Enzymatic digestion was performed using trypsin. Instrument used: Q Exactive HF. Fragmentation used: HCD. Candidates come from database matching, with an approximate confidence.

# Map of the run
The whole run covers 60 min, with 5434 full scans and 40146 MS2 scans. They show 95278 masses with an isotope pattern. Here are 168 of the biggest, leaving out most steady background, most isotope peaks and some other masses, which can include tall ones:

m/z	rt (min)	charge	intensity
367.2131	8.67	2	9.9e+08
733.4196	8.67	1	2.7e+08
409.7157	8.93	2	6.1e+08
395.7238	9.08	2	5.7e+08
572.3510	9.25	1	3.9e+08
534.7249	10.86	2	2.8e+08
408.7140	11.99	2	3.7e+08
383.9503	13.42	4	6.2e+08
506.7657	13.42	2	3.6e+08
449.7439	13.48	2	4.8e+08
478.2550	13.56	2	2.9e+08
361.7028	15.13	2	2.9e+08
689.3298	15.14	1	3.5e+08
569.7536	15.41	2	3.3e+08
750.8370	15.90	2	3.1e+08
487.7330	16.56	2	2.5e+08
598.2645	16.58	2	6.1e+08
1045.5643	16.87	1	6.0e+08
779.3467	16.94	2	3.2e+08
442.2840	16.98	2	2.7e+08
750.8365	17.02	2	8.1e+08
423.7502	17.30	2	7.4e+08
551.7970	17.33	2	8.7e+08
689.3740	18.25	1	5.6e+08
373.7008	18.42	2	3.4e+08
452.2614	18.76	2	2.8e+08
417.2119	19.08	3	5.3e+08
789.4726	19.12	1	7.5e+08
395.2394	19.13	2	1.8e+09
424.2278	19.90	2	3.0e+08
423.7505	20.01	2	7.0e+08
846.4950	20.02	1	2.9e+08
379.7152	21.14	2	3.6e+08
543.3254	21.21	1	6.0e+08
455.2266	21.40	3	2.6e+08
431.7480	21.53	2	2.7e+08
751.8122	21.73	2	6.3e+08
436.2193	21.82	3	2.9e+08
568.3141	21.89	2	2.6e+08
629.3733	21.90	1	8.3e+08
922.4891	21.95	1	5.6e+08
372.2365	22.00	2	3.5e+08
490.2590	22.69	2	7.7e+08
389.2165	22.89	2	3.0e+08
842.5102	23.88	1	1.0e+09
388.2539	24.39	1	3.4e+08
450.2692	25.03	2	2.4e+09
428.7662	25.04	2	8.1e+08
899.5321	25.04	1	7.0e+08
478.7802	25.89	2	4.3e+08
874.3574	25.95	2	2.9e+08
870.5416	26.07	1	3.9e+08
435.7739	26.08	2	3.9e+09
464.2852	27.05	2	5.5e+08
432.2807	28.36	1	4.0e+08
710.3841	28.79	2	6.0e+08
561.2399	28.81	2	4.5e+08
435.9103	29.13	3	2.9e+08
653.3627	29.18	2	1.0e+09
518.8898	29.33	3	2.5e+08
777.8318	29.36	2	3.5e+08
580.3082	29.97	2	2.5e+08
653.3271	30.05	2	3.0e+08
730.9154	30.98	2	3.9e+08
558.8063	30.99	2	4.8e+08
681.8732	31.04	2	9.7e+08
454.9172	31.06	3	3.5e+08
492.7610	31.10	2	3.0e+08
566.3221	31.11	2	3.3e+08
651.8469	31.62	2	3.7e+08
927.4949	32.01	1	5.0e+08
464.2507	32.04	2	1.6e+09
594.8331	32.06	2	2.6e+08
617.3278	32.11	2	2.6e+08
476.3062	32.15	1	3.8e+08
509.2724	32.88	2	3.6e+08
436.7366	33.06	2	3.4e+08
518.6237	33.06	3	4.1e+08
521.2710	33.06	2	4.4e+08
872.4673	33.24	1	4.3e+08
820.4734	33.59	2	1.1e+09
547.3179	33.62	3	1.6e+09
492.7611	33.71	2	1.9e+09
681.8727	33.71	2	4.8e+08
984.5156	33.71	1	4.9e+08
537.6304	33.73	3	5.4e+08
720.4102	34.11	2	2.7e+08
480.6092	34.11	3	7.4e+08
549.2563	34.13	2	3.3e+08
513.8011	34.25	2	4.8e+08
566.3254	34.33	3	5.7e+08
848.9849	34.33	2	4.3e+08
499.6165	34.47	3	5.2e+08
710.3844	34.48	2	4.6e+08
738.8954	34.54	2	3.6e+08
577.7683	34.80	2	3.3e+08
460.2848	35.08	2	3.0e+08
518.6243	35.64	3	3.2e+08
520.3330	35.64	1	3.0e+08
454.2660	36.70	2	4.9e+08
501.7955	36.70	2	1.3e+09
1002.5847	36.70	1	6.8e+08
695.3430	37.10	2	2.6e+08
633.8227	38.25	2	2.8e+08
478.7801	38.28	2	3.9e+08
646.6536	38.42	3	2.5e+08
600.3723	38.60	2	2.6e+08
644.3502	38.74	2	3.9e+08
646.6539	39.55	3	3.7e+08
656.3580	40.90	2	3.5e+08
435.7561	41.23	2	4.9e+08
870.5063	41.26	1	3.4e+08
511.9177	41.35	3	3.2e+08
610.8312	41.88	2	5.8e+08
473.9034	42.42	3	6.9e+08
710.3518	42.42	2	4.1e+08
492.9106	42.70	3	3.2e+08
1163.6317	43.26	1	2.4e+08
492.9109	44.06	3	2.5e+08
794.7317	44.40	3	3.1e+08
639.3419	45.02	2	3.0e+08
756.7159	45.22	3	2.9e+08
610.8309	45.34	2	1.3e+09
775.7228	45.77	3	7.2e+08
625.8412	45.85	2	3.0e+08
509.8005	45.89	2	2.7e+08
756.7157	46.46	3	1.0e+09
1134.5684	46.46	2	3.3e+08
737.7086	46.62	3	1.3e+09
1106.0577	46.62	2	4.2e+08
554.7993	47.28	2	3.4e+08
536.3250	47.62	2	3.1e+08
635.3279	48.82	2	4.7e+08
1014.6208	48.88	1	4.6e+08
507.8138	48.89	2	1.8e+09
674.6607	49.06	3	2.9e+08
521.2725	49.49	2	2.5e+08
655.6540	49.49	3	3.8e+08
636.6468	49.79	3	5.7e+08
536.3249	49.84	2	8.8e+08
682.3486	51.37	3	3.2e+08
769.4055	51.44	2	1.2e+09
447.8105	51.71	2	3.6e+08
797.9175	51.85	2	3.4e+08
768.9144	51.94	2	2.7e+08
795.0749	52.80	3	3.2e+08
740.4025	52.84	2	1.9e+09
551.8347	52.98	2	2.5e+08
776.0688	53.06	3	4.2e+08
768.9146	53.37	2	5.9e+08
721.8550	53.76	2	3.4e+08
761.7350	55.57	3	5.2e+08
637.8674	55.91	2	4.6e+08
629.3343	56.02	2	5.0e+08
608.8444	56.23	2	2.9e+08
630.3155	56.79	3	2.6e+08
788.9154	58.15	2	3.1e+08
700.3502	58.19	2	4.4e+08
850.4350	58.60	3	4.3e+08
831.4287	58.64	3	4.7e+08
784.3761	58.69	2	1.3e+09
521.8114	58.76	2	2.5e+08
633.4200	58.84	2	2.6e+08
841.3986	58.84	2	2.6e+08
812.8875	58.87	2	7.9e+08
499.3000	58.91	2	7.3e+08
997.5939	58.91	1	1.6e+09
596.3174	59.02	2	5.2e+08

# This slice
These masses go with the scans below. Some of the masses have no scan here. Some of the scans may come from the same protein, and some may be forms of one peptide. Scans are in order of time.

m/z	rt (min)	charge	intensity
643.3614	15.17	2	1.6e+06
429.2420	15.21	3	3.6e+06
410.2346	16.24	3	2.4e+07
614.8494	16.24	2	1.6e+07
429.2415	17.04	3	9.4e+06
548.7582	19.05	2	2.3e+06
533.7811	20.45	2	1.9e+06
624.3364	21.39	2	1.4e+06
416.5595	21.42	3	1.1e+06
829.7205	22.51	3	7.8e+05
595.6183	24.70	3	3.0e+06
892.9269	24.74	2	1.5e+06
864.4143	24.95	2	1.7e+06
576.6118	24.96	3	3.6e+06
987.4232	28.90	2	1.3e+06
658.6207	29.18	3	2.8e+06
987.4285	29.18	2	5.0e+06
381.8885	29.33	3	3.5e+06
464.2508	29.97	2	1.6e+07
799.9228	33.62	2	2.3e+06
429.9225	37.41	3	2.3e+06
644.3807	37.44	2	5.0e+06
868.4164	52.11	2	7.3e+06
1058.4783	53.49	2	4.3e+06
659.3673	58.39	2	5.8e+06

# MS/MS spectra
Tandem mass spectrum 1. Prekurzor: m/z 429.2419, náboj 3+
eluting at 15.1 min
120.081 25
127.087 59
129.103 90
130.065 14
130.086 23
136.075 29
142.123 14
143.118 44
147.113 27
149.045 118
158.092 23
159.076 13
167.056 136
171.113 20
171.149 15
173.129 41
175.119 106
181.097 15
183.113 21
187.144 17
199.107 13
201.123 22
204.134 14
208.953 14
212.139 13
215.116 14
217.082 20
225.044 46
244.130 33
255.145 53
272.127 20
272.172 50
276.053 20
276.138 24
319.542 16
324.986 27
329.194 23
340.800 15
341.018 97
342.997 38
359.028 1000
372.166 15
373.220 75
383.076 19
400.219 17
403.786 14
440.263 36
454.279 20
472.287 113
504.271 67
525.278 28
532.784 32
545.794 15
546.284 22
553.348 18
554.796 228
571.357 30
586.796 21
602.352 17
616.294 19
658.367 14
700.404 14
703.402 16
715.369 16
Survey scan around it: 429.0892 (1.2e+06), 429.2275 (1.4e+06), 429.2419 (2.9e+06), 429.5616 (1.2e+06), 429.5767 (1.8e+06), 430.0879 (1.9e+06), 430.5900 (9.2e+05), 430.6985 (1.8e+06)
Best candidate: (+57.02)-VKDVSEVVTPR
Conf.: 50%
Competing matches: VKD(+57.02)VSEVVTPR 20%
The site of the modification is ambiguous.
Fragment ions under the best match: y1 +R (175.119); y2 +P (272.172); y3 +T (373.220); y4 +V (472.287); y5 +V (571.357); y6 +E (700.404); b3 +(+57.02)-VKD (400.219); b6 +VSE (715.369); y1-NH3 (158.092); y2-NH3 (255.145); y4-H2O (454.279); y5-H2O (553.348); a1 (129.103)

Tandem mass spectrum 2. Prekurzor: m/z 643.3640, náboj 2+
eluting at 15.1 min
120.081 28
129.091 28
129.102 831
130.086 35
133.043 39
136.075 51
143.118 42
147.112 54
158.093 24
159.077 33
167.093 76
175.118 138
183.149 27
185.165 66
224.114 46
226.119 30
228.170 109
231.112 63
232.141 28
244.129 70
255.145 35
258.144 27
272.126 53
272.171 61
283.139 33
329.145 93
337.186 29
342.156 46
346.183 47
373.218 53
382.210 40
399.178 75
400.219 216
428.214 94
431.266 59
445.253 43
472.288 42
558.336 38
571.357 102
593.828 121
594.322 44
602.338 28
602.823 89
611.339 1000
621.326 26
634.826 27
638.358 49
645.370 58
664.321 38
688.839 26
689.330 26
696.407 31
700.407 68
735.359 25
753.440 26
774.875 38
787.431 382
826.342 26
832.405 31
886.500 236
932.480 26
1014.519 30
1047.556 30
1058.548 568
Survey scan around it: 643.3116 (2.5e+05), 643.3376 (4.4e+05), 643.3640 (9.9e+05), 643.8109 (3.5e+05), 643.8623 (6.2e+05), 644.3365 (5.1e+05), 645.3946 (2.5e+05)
Best candidate: VKD(+57.02)VSEVVTPR
Conf.: 90%
Competing matches: n/a
Fragment ions: y1 +R (175.118); y2 +P (272.171); y3 +T (373.218); y4 +V (472.288); y5 +V (571.357); y7 +SE (787.431); y8 +V (886.500); y9 +D(+57.02) (1058.548); y10 2+ +K (593.828); b2 +VK (228.170); b3 +D(+57.02) (400.219); y1-NH3 (158.093); y2-NH3 (255.145); b3-H2O (382.210)

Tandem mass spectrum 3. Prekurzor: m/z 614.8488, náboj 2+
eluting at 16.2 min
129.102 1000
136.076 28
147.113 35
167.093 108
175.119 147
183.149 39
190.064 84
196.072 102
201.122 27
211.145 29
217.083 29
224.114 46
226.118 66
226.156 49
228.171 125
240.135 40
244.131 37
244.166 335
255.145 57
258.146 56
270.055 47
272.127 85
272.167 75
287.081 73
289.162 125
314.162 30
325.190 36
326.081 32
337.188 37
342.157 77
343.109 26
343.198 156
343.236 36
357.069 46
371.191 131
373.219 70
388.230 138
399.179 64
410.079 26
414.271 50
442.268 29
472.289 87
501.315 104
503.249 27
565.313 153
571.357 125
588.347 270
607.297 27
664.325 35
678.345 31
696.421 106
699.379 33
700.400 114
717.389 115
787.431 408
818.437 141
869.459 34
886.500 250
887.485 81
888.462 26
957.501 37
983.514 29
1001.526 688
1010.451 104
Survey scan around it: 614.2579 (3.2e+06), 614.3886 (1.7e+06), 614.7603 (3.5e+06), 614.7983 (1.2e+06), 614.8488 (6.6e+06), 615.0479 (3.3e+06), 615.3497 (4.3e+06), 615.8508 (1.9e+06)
Against scan 2, this peptide measures about 57.03 Da lighter. Recurring here: that scan's b2, y1, y3, y4, y5, y7 and y8. Shifted by that mass, divided by the ion's charge: that scan's b3 to 343.198, y9 to 1001.526, y10 2+ to 565.313.
Best candidate: VKDVSEVVTPR
Conf.: 99%
Competing matches: n/a
Fragment ions: y1 +R (175.119); y3 +TP (373.219); y4 +V (472.289); y5 +V (571.357); y6 +E (700.400); y7 +S (787.431); y8 +V (886.500); y9 +D (1001.526); y10 2+ +K (565.313); b2 +VK (228.171); b3 +D (343.198); b4 +V (442.268); y2-NH3 (255.145); y9-H2O (983.514); b2-NH3 (211.145); b3-H2O (325.190); a4 (414.271)

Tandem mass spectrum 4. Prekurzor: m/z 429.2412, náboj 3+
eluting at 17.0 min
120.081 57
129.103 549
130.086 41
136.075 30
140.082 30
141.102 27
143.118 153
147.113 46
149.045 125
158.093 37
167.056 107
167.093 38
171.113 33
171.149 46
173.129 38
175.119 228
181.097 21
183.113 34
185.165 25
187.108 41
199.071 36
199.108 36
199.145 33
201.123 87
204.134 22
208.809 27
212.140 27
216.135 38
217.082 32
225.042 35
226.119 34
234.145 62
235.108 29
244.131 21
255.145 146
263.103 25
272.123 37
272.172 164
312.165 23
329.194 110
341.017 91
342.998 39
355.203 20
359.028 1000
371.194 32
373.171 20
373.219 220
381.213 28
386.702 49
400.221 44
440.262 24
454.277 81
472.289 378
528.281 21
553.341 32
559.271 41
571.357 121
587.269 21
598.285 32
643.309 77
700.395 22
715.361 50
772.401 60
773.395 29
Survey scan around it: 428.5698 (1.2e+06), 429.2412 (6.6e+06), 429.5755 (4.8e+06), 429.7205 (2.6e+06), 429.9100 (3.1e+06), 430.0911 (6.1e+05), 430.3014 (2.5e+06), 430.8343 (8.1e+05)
Best candidate: (+57.02)-VKDVSEVVTPR
Conf.: 50%
Competing matches: VKD(+57.02)VSEVVTPR 20%
The site of the modification is ambiguous.
Fragment ions under the best match: y1 +R (175.119); y2 +P (272.172); y3 +T (373.219); y4 +V (472.289); y5 +V (571.357); y6 +E (700.395); b3 +(+57.02)-VKD (400.221); b6 +VSE (715.361); y1-NH3 (158.093); y2-NH3 (255.145); y4-H2O (454.277); y5-H2O (553.341); a1 (129.103)

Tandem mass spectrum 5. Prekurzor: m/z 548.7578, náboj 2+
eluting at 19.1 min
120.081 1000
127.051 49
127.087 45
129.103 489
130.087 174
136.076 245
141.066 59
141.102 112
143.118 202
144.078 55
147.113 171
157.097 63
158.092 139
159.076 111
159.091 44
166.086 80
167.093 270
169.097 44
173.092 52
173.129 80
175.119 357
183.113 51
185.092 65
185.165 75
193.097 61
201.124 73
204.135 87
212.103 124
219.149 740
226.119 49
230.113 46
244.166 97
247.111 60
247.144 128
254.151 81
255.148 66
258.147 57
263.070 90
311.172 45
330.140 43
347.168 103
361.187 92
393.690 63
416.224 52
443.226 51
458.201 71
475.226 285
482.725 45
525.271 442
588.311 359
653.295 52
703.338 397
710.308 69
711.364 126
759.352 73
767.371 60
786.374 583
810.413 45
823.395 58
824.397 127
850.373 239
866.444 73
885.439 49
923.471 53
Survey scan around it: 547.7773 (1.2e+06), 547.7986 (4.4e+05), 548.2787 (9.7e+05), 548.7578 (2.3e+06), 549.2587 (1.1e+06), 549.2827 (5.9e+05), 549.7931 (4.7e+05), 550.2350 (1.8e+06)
Best candidate: FVM(+15.99)DIQD(+57.02)R
Conf.: 90%
Competing matches: n/a
Fragment ions: y1 +R (175.119); y2 +D(+57.02) (347.168); y3 +Q (475.226); y4 +I (588.311); y5 +D (703.338); y6 +M(+15.99) (850.373); b2 +FV (247.144); y1-NH3 (158.092); y2-NH3 (330.140); y3-NH3 (458.201); y6-CH4SO (786.374); y7-CH4SO (885.439); a2 (219.149); internal VM(+15.99) (247.111); internal M(+15.99)D (263.070); imm(F) (120.081)

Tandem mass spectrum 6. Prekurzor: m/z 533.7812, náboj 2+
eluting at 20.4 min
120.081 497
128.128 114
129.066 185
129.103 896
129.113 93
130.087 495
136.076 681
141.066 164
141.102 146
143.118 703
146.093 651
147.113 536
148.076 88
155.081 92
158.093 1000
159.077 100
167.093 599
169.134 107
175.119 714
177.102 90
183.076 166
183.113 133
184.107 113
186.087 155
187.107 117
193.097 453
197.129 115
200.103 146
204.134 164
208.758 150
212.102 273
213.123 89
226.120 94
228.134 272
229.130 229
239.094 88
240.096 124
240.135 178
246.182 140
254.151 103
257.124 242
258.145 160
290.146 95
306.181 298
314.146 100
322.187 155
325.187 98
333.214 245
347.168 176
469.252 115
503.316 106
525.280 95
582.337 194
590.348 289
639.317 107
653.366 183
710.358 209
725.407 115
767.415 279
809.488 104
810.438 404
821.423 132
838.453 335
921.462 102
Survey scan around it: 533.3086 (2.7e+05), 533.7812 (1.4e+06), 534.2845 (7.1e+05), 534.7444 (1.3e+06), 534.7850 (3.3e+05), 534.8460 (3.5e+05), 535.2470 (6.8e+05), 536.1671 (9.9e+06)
Best candidate: (+57.02)-AQGYSGLSVK
Conf.: 85%
Competing matches: n/a
Fragment ions: y1 +K (147.113); y2 +V (246.182); y3 +S (333.214); y5 +GL (503.316); y6 +S (590.348); y8 +GY (810.438); b1 +(+57.02)-A (129.066); b2 +Q (257.124); b3 +G (314.146); y1-H2O (129.103); y1-NH3 (130.087); y9-NH3 (921.462); b2-NH3 (240.096); a2 (229.130); internal SGL-H2O (240.135); internal SGL (258.145); imm(Y) (136.076)

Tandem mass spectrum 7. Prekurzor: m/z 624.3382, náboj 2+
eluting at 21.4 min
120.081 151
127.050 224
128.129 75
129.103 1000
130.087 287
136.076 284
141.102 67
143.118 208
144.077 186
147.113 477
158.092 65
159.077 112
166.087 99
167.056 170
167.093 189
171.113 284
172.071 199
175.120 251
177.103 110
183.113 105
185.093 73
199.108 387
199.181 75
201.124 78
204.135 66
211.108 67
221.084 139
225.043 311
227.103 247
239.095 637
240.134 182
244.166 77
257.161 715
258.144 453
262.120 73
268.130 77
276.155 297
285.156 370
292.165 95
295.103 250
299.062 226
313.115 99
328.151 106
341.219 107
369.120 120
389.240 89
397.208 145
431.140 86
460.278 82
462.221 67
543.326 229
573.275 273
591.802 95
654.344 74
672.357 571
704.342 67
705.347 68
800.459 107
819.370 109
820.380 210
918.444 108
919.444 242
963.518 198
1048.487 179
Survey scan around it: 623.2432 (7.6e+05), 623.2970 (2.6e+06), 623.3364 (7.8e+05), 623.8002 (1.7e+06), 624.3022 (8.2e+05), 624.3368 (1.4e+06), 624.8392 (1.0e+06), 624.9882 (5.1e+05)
Best candidate: (+57.02)-NLYKPLADEK
Conf.: 90%
Competing matches: n/a
Fragment ions: y1 +K (147.113); y2 +E (276.155); y4 +AD (462.221); y6 +PL (672.357); y7 +K (800.459); y8 +Y (963.518); b1 +(+57.02)-N (172.071); b2 +L (285.156); y1-H2O (129.103); y1-NH3 (130.087); y2-H2O (258.144); y6-H2O (654.344); b2-NH3 (268.130); a1 (144.077); a2 (257.161); internal PLAD (397.208); imm(Y) (136.076)

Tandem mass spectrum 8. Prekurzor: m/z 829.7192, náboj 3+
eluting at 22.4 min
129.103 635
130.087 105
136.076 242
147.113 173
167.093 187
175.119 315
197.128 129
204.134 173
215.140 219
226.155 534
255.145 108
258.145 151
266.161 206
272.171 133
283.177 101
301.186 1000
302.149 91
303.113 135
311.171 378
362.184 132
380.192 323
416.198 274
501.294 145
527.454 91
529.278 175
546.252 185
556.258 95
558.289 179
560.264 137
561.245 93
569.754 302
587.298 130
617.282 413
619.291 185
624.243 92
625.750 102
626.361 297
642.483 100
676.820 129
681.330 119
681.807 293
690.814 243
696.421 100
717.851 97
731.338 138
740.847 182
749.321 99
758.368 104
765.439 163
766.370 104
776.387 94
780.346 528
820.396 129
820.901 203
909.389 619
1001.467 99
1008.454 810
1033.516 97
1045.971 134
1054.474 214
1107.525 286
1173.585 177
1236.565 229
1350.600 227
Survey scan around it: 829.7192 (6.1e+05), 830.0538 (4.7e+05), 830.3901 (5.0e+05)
Best candidate: EIHKEEYAHNEVVEYAC(+57.02)NPR
Conf.: 99%
Competing matches: n/a
Fragment ions: y1 +R (175.119); y2 +P (272.171); y5 +AC(+57.02)N (617.282); y6 +Y (780.346); y7 +E (909.389); y8 +V (1008.454); y9 +V (1107.525); y10 +E (1236.565); y11 +N (1350.600); y17 2+ (1054.474); b3 +EIH (380.192); b6 +KEE (766.370); b11 2+ (690.814); y2-NH3 (255.145); y17-NH3 2+ (1045.971); b3-H2O (362.184); b9-H2O 2+ (560.264); b11-H2O 2+ (681.807); b12-H2O 2+ (731.338); a2 (215.140); internal KE (258.145); internal HK (266.161); imm(Y) (136.076)

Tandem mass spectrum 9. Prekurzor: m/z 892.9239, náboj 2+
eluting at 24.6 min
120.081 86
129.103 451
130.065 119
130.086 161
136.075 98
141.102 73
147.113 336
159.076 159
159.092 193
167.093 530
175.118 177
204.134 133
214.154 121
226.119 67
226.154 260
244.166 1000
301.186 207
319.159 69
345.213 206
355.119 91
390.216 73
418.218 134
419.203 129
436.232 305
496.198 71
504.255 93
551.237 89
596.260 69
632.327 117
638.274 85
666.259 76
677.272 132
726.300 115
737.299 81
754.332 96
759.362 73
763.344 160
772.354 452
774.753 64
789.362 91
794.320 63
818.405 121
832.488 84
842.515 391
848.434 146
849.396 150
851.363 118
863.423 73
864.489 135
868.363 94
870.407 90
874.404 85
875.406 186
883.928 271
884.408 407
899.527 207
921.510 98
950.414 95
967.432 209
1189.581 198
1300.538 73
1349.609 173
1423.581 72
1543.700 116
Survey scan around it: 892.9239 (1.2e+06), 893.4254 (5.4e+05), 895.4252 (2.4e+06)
Best candidate: QIH(+57.02)C(+57.02)SAGGVWSAETPK
Conf.: 90%
Competing matches: n/a
Fragment ions: y1 +K (147.113); y2 +P (244.166); y3 +T (345.213); y6 +SAE (632.327); y7 +W (818.405); y12 (1189.581); y13 +C(+57.02) (1349.609); y14 +H(+57.02) (1543.700); y14 2+ (772.354); b3 +QIH(+57.02) (436.232); b4 +C(+57.02) (596.260); b6 +SA (754.332); b8 +GG (868.363); b9 +V (967.432); y1-H2O (129.103); y1-NH3 (130.086); y2-H2O (226.154); y14-H2O 2+ (763.344); b3-H2O (418.218); b3-NH3 (419.203); b5-NH3 (666.259); b6-NH3 (737.299); b7-NH3 (794.320); b8-NH3 (851.363); b9-NH3 (950.414); b13-NH3 (1423.581); a2 (214.154); prec-H2O 2+ (883.928); prec-NH3 2+ (884.408); internal SA (159.076); internal H(+57.02)C(+57.02) (355.119); imm(W) (159.092)

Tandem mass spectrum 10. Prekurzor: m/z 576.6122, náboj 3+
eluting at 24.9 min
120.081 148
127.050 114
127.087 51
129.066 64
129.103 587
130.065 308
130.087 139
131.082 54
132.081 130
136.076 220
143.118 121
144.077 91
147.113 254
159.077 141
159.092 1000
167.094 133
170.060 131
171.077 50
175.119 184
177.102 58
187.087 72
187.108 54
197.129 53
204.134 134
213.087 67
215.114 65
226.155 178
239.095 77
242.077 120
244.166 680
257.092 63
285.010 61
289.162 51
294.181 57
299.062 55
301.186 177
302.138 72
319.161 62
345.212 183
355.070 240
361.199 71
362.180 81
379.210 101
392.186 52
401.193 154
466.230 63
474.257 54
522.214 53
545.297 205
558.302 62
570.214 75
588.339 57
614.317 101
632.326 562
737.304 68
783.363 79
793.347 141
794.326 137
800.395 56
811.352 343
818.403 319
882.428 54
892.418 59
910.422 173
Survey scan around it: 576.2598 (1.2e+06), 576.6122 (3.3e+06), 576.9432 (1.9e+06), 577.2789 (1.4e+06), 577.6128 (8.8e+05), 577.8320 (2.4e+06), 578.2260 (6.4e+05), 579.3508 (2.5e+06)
Compared with scan 9, the neutral mass is about 57.02 Da lighter. Recurring here: scan 9's y1, y2, y3, y6 and y7. Shifted by that mass: scan 9's b3 to 379.210, b8 to 811.352, b9 to 910.422.
Best candidate: QIHC(+57.02)SAGGVWSAETPK
Conf.: 99%
Competing matches: n/a
Fragment ions: y1 +K (147.113); y2 +P (244.166); y3 +T (345.212); y4 +E (474.257); y5 +A (545.297); y6 +S (632.326); y7 +W (818.403); b3 +QIH (379.210); b8 (811.352); b9 +V (910.422); y1-H2O (129.103); y1-NH3 (130.087); y2-H2O (226.155); y6-H2O (614.317); y7-NH3 2+ (401.193); b3-H2O (361.199); b3-NH3 (362.180); b4-NH3 (522.214); b7-NH3 (737.304); b8-H2O (793.347); b8-NH3 (794.326); b9-H2O (892.418); a9 (882.428); internal AG (129.066); internal SA-CO (131.082); internal SA (159.077); imm(W) (159.092)

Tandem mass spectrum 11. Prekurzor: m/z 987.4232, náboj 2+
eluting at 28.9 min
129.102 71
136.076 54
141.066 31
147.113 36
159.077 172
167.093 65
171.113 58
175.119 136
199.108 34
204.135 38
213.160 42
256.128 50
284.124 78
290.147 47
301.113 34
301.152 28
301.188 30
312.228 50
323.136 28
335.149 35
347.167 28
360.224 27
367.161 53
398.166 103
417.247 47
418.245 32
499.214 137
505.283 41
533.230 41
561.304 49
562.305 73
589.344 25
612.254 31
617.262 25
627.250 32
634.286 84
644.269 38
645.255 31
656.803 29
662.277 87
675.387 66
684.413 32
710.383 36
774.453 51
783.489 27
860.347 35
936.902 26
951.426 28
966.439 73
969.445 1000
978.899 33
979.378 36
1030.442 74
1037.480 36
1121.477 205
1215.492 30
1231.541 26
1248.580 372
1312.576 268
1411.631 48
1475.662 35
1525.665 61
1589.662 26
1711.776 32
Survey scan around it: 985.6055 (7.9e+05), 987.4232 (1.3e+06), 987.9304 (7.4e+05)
Best candidate: (+57.02)-TPENYPNAGLTM(+15.99)NYC(+57.02)R
Conf.: 35%
Competing matches: n/a
Fragment ions: y1 +R (175.119); y2 +C(+57.02) (335.149); y4 +NY (612.254); y6 +TM(+15.99) (860.347); y8 +GL (1030.442); y11 +PNA (1312.576); y13 +NY (1589.662); b1 +(+57.02)-T (159.077); b2 +P (256.128); b4 +EN (499.214); b5 +Y (662.277); y8-CH4SO (966.439); y9-CH4SO (1037.480); y11-CH4SO (1248.580); y12-CH4SO (1411.631); b3-H2O (367.161); b5-H2O (644.269); b5-NH3 (645.255); a5 (634.286); imm(Y) (136.076)

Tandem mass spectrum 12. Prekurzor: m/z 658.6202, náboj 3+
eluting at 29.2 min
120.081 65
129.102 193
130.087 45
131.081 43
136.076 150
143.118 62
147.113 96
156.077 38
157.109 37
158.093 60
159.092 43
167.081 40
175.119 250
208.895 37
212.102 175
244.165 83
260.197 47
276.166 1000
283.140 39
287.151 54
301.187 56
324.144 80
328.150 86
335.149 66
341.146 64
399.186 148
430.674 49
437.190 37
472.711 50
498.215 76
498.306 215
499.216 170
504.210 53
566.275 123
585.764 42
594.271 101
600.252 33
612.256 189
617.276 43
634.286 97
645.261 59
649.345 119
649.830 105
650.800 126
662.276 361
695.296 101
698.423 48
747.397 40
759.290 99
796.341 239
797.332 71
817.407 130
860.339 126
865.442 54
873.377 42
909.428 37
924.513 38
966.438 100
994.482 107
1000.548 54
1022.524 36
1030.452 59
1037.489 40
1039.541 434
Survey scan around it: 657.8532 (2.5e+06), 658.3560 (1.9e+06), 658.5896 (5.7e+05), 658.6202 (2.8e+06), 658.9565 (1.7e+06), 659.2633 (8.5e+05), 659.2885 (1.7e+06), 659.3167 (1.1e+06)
Best candidate: (+57.02)-TPENYPNAGLTM(+15.99)NYC(+57.02)R
Conf.: 55%
Competing matches: TPE(+57.02)NYPNAGLTM(+15.99)NYC(+57.02)R 10%
The site of the modification is ambiguous.
Fragment ions under the best match: y1 +R (175.119); y2 +C(+57.02) (335.149); y3 +Y (498.215); y4 +N (612.256); y5 +M(+15.99) (759.290); y6 +T (860.339); y6 2+ (430.674); y8 +GL (1030.452); b4 (499.216); b5 +Y (662.276); b7 +PN (873.377); y1-H2O (157.109); y1-NH3 (158.093); y5-CH4SO (695.296); y6-CH4SO (796.341); y7-CH4SO (909.428); y9-CH4SO (1037.489); b5-NH3 (645.261); a1 (131.081); a5 (634.286); internal PNA (283.140); internal PEN (341.146); internal PENY (504.210); imm(Y) (136.076)

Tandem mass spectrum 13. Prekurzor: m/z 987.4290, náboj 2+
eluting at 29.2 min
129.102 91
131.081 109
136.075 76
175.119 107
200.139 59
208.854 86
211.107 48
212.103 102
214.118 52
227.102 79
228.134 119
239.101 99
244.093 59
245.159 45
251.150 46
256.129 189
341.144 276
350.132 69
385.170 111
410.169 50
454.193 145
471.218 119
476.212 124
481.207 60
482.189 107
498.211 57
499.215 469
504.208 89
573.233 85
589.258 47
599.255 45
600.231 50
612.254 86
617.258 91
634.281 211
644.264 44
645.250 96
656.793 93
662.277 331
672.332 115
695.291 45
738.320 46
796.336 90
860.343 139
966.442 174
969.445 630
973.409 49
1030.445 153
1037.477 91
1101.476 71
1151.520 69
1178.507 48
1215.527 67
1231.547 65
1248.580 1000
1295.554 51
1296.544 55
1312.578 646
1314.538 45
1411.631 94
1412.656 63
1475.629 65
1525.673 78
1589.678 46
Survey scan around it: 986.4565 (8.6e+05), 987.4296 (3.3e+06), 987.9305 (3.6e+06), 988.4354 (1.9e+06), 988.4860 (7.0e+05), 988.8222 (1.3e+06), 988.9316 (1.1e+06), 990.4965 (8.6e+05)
Best candidate: (+57.02)-TPENYPNAGLTM(+15.99)NYC(+57.02)R
Conf.: 50%
Competing matches: n/a
Fragment ions: y1 +R (175.119); y3 +YC(+57.02) (498.211); y4 +N (612.254); y6 +TM(+15.99) (860.343); y7 +L (973.409); y8 +G (1030.445); y9 +A (1101.476); y10 +N (1215.527); y11 +P (1312.578); y11 2+ (656.793); y12 +Y (1475.629); y12 2+ (738.320); y13 +N (1589.678); b2 +(+57.02)-TP (256.129); b3 +E (385.170); b4 +N (499.215); b5 +Y (662.277); y5-CH4SO (695.291); y6-CH4SO (796.336); y8-CH4SO (966.442); y9-CH4SO (1037.477); y10-CH4SO (1151.520); y10-H2O 2+ (599.255); y11-CH4SO (1248.580); y11-NH3 (1295.554); y12-CH4SO (1411.631); y13-CH4SO (1525.673); b4-H2O (481.207); b4-NH3 (482.189); b5-H2O (644.264); b5-NH3 (645.250); a1 (131.081); a2 (228.134); a4 (471.218); a5 (634.281); internal PN (212.103); internal PE (227.102); internal EN (244.093); internal PEN (341.144); internal PENY (504.208); imm(Y) (136.075)

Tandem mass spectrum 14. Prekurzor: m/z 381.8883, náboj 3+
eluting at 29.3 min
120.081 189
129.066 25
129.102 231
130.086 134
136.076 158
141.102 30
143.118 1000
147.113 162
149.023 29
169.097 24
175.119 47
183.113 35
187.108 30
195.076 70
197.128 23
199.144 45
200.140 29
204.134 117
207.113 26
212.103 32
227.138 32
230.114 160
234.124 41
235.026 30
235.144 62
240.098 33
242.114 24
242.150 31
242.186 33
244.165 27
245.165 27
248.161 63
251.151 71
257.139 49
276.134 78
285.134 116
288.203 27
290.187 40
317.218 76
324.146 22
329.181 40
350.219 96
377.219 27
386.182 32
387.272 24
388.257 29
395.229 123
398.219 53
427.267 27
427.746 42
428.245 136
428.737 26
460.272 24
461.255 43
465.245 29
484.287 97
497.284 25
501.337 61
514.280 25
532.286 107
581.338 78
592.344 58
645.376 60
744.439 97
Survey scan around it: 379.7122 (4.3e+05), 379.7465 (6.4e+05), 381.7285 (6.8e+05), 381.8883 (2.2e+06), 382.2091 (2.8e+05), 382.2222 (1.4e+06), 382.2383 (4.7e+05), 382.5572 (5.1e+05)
Best candidate: (+57.02)-ITQVLHFTK
Conf.: 70%
Competing matches: n/a
Fragment ions: y1 +K (147.113); y2 +T (248.161); y3 +F (395.229); y4 +H (532.286); y5 +L (645.376); y6 +V (744.439); y1-H2O (129.102); y1-NH3 (130.086); y3-H2O (377.219); y4-H2O (514.280); y7-H2O 2+ (427.746); y7-NH3 2+ (428.245); a1 (143.118); a2 (244.165); internal TQ-H2O (212.103); internal TQ (230.114); internal LH (251.151); internal HF-CO (257.139); internal HF (285.134); internal TQV (329.181); internal VLH (350.219); internal HFT (386.182); internal LHF (398.219); internal VLHF (497.284); imm(F) (120.081)

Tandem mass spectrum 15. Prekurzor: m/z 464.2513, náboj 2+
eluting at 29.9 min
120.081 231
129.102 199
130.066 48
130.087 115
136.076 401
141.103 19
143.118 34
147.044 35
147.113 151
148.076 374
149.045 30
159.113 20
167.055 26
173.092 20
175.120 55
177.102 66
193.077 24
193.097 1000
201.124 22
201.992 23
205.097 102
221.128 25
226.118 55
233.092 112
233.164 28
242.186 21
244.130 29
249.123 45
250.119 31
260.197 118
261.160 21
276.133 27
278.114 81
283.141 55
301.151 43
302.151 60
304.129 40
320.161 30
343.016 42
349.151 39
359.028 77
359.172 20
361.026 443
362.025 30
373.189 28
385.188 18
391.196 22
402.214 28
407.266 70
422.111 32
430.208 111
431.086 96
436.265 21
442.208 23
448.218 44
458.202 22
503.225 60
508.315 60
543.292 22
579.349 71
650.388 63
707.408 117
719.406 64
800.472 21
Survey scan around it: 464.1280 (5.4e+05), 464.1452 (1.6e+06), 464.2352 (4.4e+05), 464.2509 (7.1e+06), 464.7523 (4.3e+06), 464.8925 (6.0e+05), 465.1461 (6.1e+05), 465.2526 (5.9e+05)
Best candidate: (+57.02)-YGAATFIK
Conf.: 90%
Competing matches: n/a
Fragment ions: y1 +K (147.113); y2 +I (260.197); y3 +F (407.266); y4 +T (508.315); y5 +A (579.349); y6 +A (650.388); y7 +G (707.408); b2 +(+57.02)-YG (278.114); b3 +A (349.151); y1-H2O (129.102); y1-NH3 (130.087); y2-H2O (242.186); b5-H2O (503.225); a1 (193.097); a2 (250.119); internal AT (173.092); internal TF-CO (221.128); internal AAT-H2O (226.118); internal FI-CO (233.164); internal AAT (244.130); internal TF (249.123); internal FI (261.160); internal GAAT (301.151); internal ATF-H2O (302.151); internal ATF (320.161); internal AATF (391.196); imm(F) (120.081); imm(Y) (136.076)

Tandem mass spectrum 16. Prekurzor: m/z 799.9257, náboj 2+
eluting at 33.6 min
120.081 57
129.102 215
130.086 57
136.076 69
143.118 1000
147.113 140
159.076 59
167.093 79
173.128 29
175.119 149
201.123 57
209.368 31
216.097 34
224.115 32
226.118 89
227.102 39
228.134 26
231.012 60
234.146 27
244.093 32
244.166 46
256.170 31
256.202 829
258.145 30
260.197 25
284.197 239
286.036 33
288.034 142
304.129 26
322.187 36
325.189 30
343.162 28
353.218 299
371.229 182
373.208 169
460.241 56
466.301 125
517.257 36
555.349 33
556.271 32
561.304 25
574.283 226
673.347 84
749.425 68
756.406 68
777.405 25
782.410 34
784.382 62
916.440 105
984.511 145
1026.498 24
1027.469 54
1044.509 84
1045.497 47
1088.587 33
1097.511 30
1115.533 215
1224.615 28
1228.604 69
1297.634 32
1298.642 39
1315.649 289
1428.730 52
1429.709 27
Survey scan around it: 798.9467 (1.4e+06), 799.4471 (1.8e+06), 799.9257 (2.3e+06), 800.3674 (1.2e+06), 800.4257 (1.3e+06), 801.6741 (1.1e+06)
Best candidate: (+57.02)-ILSLAQDQVGGSPEK
Conf.: 80%
Competing matches: n/a
Fragment ions: y1 +K (147.113); y3 +PE (373.208); y4 +S (460.241); y5 +G (517.257); y6 +G (574.283); y7 +V (673.347); y9 +DQ (916.440); y11 +AQ (1115.533); y12 +L (1228.604); y13 +S (1315.649); y14 +L (1428.730); b2 +(+57.02)-IL (284.197); b3 +S (371.229); b5 +LA (555.349); y1-H2O (129.102); y1-NH3 (130.086); y2-H2O (258.145); y6-H2O (556.271); y8-NH3 (784.382); y10-NH3 (1027.469); y11-H2O (1097.511); y13-H2O (1297.634); b3-H2O (353.218); b4-H2O (466.301); a1 (143.118); a2 (256.202); internal LS-CO (173.128); internal LS (201.123); internal QD-CO (216.097); internal PE (227.102); internal QV (228.134); internal QD (244.093); internal DQV (343.162); y13-H2O M+1 (1298.642)

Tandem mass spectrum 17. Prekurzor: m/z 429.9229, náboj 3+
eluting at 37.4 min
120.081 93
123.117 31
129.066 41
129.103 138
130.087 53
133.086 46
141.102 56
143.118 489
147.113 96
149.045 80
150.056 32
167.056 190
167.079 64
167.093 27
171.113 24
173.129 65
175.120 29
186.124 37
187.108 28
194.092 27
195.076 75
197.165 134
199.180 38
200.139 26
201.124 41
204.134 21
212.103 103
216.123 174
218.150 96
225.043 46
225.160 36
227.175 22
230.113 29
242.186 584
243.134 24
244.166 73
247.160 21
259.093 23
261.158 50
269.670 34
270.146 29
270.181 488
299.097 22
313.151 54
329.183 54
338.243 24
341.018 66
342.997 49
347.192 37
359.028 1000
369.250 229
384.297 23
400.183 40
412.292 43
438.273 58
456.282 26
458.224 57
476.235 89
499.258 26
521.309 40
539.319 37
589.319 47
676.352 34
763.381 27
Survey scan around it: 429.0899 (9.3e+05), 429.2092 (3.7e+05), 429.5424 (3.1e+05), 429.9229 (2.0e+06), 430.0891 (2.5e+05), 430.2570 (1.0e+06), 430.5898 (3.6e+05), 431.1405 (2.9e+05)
Best candidate: no peptide assigned

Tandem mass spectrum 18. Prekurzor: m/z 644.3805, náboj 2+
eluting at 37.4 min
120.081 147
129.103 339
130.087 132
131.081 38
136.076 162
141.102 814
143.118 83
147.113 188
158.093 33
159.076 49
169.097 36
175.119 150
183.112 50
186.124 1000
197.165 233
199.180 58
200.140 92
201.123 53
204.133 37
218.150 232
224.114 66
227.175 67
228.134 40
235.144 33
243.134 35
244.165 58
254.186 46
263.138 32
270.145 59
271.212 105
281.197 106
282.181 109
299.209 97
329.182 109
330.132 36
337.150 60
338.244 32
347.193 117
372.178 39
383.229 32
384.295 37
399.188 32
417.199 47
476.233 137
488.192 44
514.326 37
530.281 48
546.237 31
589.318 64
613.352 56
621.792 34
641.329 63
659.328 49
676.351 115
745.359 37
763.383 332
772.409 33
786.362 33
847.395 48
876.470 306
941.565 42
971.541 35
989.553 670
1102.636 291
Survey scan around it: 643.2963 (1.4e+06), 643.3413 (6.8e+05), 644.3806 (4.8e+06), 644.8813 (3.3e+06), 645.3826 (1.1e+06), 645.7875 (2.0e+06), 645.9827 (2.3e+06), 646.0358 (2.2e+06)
Best candidate: (+57.02)-KLLLSSLEEAK
Conf.: 85%
Competing matches: n/a
Fragment ions: y1 +K (147.113); y2 +A (218.150); y3 +E (347.193); y4 +E (476.233); y5 +L (589.318); y6 +S (676.351); y7 +S (763.383); y8 +L (876.470); y9 +L (989.553); y10 +L (1102.636); b1 +(+57.02)-K (186.124); b2 +L (299.209); b8 (941.565); y1-H2O (129.103); y1-NH3 (130.087); y2-H2O (200.140); y2-NH3 (201.123); y3-H2O (329.182); y6-NH3 (659.328); y9-H2O (971.541); b2-H2O (281.197); b2-NH3 (282.181); a2 (271.212); a3 (384.295); internal LL-CO (199.180); internal LL (227.175); internal LE (243.134); internal EEA (330.132); internal LEE (372.178); internal SSLE (417.199)

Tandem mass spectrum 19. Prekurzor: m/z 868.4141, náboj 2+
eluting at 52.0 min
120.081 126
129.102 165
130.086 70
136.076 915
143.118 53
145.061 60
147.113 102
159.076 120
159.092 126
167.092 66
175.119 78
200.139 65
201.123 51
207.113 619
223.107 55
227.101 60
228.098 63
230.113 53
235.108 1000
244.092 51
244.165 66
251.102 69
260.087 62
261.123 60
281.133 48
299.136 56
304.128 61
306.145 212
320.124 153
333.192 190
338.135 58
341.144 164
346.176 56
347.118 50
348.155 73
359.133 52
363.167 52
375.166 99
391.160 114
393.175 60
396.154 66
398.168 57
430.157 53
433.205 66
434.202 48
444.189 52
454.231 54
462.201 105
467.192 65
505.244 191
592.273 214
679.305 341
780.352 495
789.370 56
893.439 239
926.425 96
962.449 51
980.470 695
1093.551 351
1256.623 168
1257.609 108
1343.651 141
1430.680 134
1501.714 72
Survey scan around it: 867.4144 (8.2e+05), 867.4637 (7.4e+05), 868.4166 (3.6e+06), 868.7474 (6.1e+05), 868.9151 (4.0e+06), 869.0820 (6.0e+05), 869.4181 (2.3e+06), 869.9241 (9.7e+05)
Best candidate: YAASSYLSLTSSD(+57.02)WK
Conf.: 90%
Competing matches: n/a
Fragment ions: y1 +K (147.113); y2 +W (333.192); y3 +D(+57.02) (505.244); y4 +S (592.273); y5 +S (679.305); y6 +T (780.352); y7 +L (893.439); y8 +S (980.470); y9 +L (1093.551); y10 +Y (1256.623); y11 +S (1343.651); y12 +S (1430.680); y13 +A (1501.714); b2 +YA (235.108); b3 +A (306.145); b4 +S (393.175); y1-H2O (129.102); y1-NH3 (130.086); y8-H2O (962.449); b4-H2O (375.166); b5-H2O (462.201); a2 (207.113); internal AS (159.076); internal LS (201.123); internal SY-CO (223.107); internal AAS (230.113); internal SY (251.102); internal SD(+57.02) (260.087); internal SSY-H2O (320.124); internal SSY (338.135); internal SSD(+57.02) (347.118); internal D(+57.02)W (359.133); imm(Y) (136.076); imm(W) (159.092)

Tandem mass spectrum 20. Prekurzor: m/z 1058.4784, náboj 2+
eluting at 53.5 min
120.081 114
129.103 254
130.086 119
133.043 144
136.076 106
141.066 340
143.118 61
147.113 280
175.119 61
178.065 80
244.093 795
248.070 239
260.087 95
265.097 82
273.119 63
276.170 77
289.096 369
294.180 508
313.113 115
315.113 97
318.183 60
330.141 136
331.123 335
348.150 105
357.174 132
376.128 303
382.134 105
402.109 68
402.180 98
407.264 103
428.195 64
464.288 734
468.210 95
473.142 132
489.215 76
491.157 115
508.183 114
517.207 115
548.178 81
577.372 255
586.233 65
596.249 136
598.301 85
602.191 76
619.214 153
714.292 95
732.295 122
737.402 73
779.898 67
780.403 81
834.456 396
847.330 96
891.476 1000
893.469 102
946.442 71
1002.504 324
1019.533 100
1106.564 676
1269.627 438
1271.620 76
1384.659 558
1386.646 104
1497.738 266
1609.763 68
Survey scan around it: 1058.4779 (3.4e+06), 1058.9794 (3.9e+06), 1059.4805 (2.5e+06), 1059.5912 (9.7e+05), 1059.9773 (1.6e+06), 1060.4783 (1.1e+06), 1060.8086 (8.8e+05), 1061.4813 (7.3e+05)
Best candidate: AD(+57.02)SC(+57.02)QLDYSQGPC(+57.02)LGLFK
Conf.: 45%
Competing matches: (+57.02)-ADSC(+57.02)QLDYSQGPC(+57.02)LGLFK 30%
The site of the modification is ambiguous.
Fragment ions under the best match: y1 +K (147.113); y2 +F (294.180); y3 +L (407.264); y4 +G (464.288); y5 +L (577.372); y6 +C(+57.02) (737.402); y7 +P (834.456); y8 +G (891.476); y9 +Q (1019.533); y10 +S (1106.564); y11 +Y (1269.627); y12 +D (1384.659); y13 +L (1497.738); b2 +AD(+57.02) (244.093); b3 +S (331.123); b4 +C(+57.02) (491.157); b5 +Q (619.214); b6 +L (732.295); b7 +D (847.330); y1-H2O (129.103); y1-NH3 (130.086); y2-H2O (276.170); y9-NH3 (1002.504); b3-H2O (313.113); b4-H2O (473.142); b5-NH3 (602.191); b6-H2O (714.292); internal SC(+57.02) (248.070); internal D(+57.02)S (260.087); internal SQG (273.119); internal C(+57.02)Q (289.096); internal GPC(+57.02) (315.113); internal GLF (318.183); internal QLD (357.174); internal SC(+57.02)Q (376.128); internal C(+57.02)QL (402.180); internal GPC(+57.02)L (428.195); internal SC(+57.02)QL (489.215); internal C(+57.02)QLD (517.207); internal D(+57.02)SC(+57.02)Q (548.178); imm(F) (120.081); imm(C(cam)) (133.043); imm(Y) (136.076)

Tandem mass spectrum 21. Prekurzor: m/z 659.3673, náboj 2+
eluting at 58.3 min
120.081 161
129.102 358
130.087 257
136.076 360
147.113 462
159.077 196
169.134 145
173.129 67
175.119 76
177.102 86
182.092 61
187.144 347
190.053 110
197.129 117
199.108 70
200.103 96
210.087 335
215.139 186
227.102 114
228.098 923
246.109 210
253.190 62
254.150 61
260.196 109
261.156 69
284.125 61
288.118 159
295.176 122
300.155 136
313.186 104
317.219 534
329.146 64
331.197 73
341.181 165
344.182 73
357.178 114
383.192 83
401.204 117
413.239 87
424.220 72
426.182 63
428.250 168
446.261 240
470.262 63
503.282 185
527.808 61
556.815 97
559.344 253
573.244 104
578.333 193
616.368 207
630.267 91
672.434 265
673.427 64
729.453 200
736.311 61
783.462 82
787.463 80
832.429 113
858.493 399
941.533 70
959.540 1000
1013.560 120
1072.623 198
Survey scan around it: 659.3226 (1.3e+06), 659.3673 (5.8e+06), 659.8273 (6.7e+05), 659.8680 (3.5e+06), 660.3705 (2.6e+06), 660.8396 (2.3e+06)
Best candidate: GSTLTE(+57.02)ILEGLK
Conf.: 65%
Competing matches: GSTLTEILE(+57.02)GLK 5%
The site of the modification is ambiguous.
Fragment ions under the best match: y1 +K (147.113); y2 +L (260.196); y3 +G (317.219); y4 +E (446.261); y5 +L (559.344); y6 +I (672.434); y7 +E(+57.02) (858.493); y8 +T (959.540); y9 +L (1072.623); b3 +GST (246.109); y1-H2O (129.102); y1-NH3 (130.087); y4-H2O (428.250); y8-H2O (941.533); y9-H2O 2+ (527.808); y10-H2O 2+ (578.333); b3-H2O (228.098); b4-H2O (341.181); internal TL-CO (187.144); internal TL-H2O (197.129); internal TL (215.139); internal TE(+57.02) (288.118); internal E(+57.02)I (300.155); internal LTE(+57.02)-H2O (383.192); internal LTE(+57.02) (401.204); internal E(+57.02)IL (413.239)

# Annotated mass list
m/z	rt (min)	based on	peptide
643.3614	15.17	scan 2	VKD(+57.02)VSEVVTPR
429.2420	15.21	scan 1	(+57.02)-VKDVSEVVTPR (only a guess)
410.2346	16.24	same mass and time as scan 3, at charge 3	VKDVSEVVTPR
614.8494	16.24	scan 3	VKDVSEVVTPR
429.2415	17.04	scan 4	(+57.02)-VKDVSEVVTPR (only a guess)
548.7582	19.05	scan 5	FVM(+15.99)DIQD(+57.02)R
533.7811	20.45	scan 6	(+57.02)-AQGYSGLSVK
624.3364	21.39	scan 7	(+57.02)-NLYKPLADEK
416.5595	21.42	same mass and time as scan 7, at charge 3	(+57.02)-NLYKPLADEK
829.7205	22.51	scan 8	EIHKEEYAHNEVVEYAC(+57.02)NPR
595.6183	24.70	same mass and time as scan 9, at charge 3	QIH(+57.02)C(+57.02)SAGGVWSAETPK
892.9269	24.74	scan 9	QIH(+57.02)C(+57.02)SAGGVWSAETPK
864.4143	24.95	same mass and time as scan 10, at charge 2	QIHC(+57.02)SAGGVWSAETPK
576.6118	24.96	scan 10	QIHC(+57.02)SAGGVWSAETPK
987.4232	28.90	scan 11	(+57.02)-TPENYPNAGLTM(+15.99)NYC(+57.02)R (only a guess)
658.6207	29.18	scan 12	(+57.02)-TPENYPNAGLTM(+15.99)NYC(+57.02)R (uncertain)
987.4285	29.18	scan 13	(+57.02)-TPENYPNAGLTM(+15.99)NYC(+57.02)R (uncertain)
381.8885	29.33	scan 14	(+57.02)-ITQVLHFTK (uncertain)
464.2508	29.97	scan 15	(+57.02)-YGAATFIK
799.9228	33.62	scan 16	(+57.02)-ILSLAQDQVGGSPEK (uncertain)
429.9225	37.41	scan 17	unknown
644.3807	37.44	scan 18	(+57.02)-KLLLSSLEEAK
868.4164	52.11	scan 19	YAASSYLSLTSSD(+57.02)WK
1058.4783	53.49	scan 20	AD(+57.02)SC(+57.02)QLDYSQGPC(+57.02)LGLFK (only a guess)
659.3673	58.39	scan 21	GSTLTE(+57.02)ILEGLK (uncertain)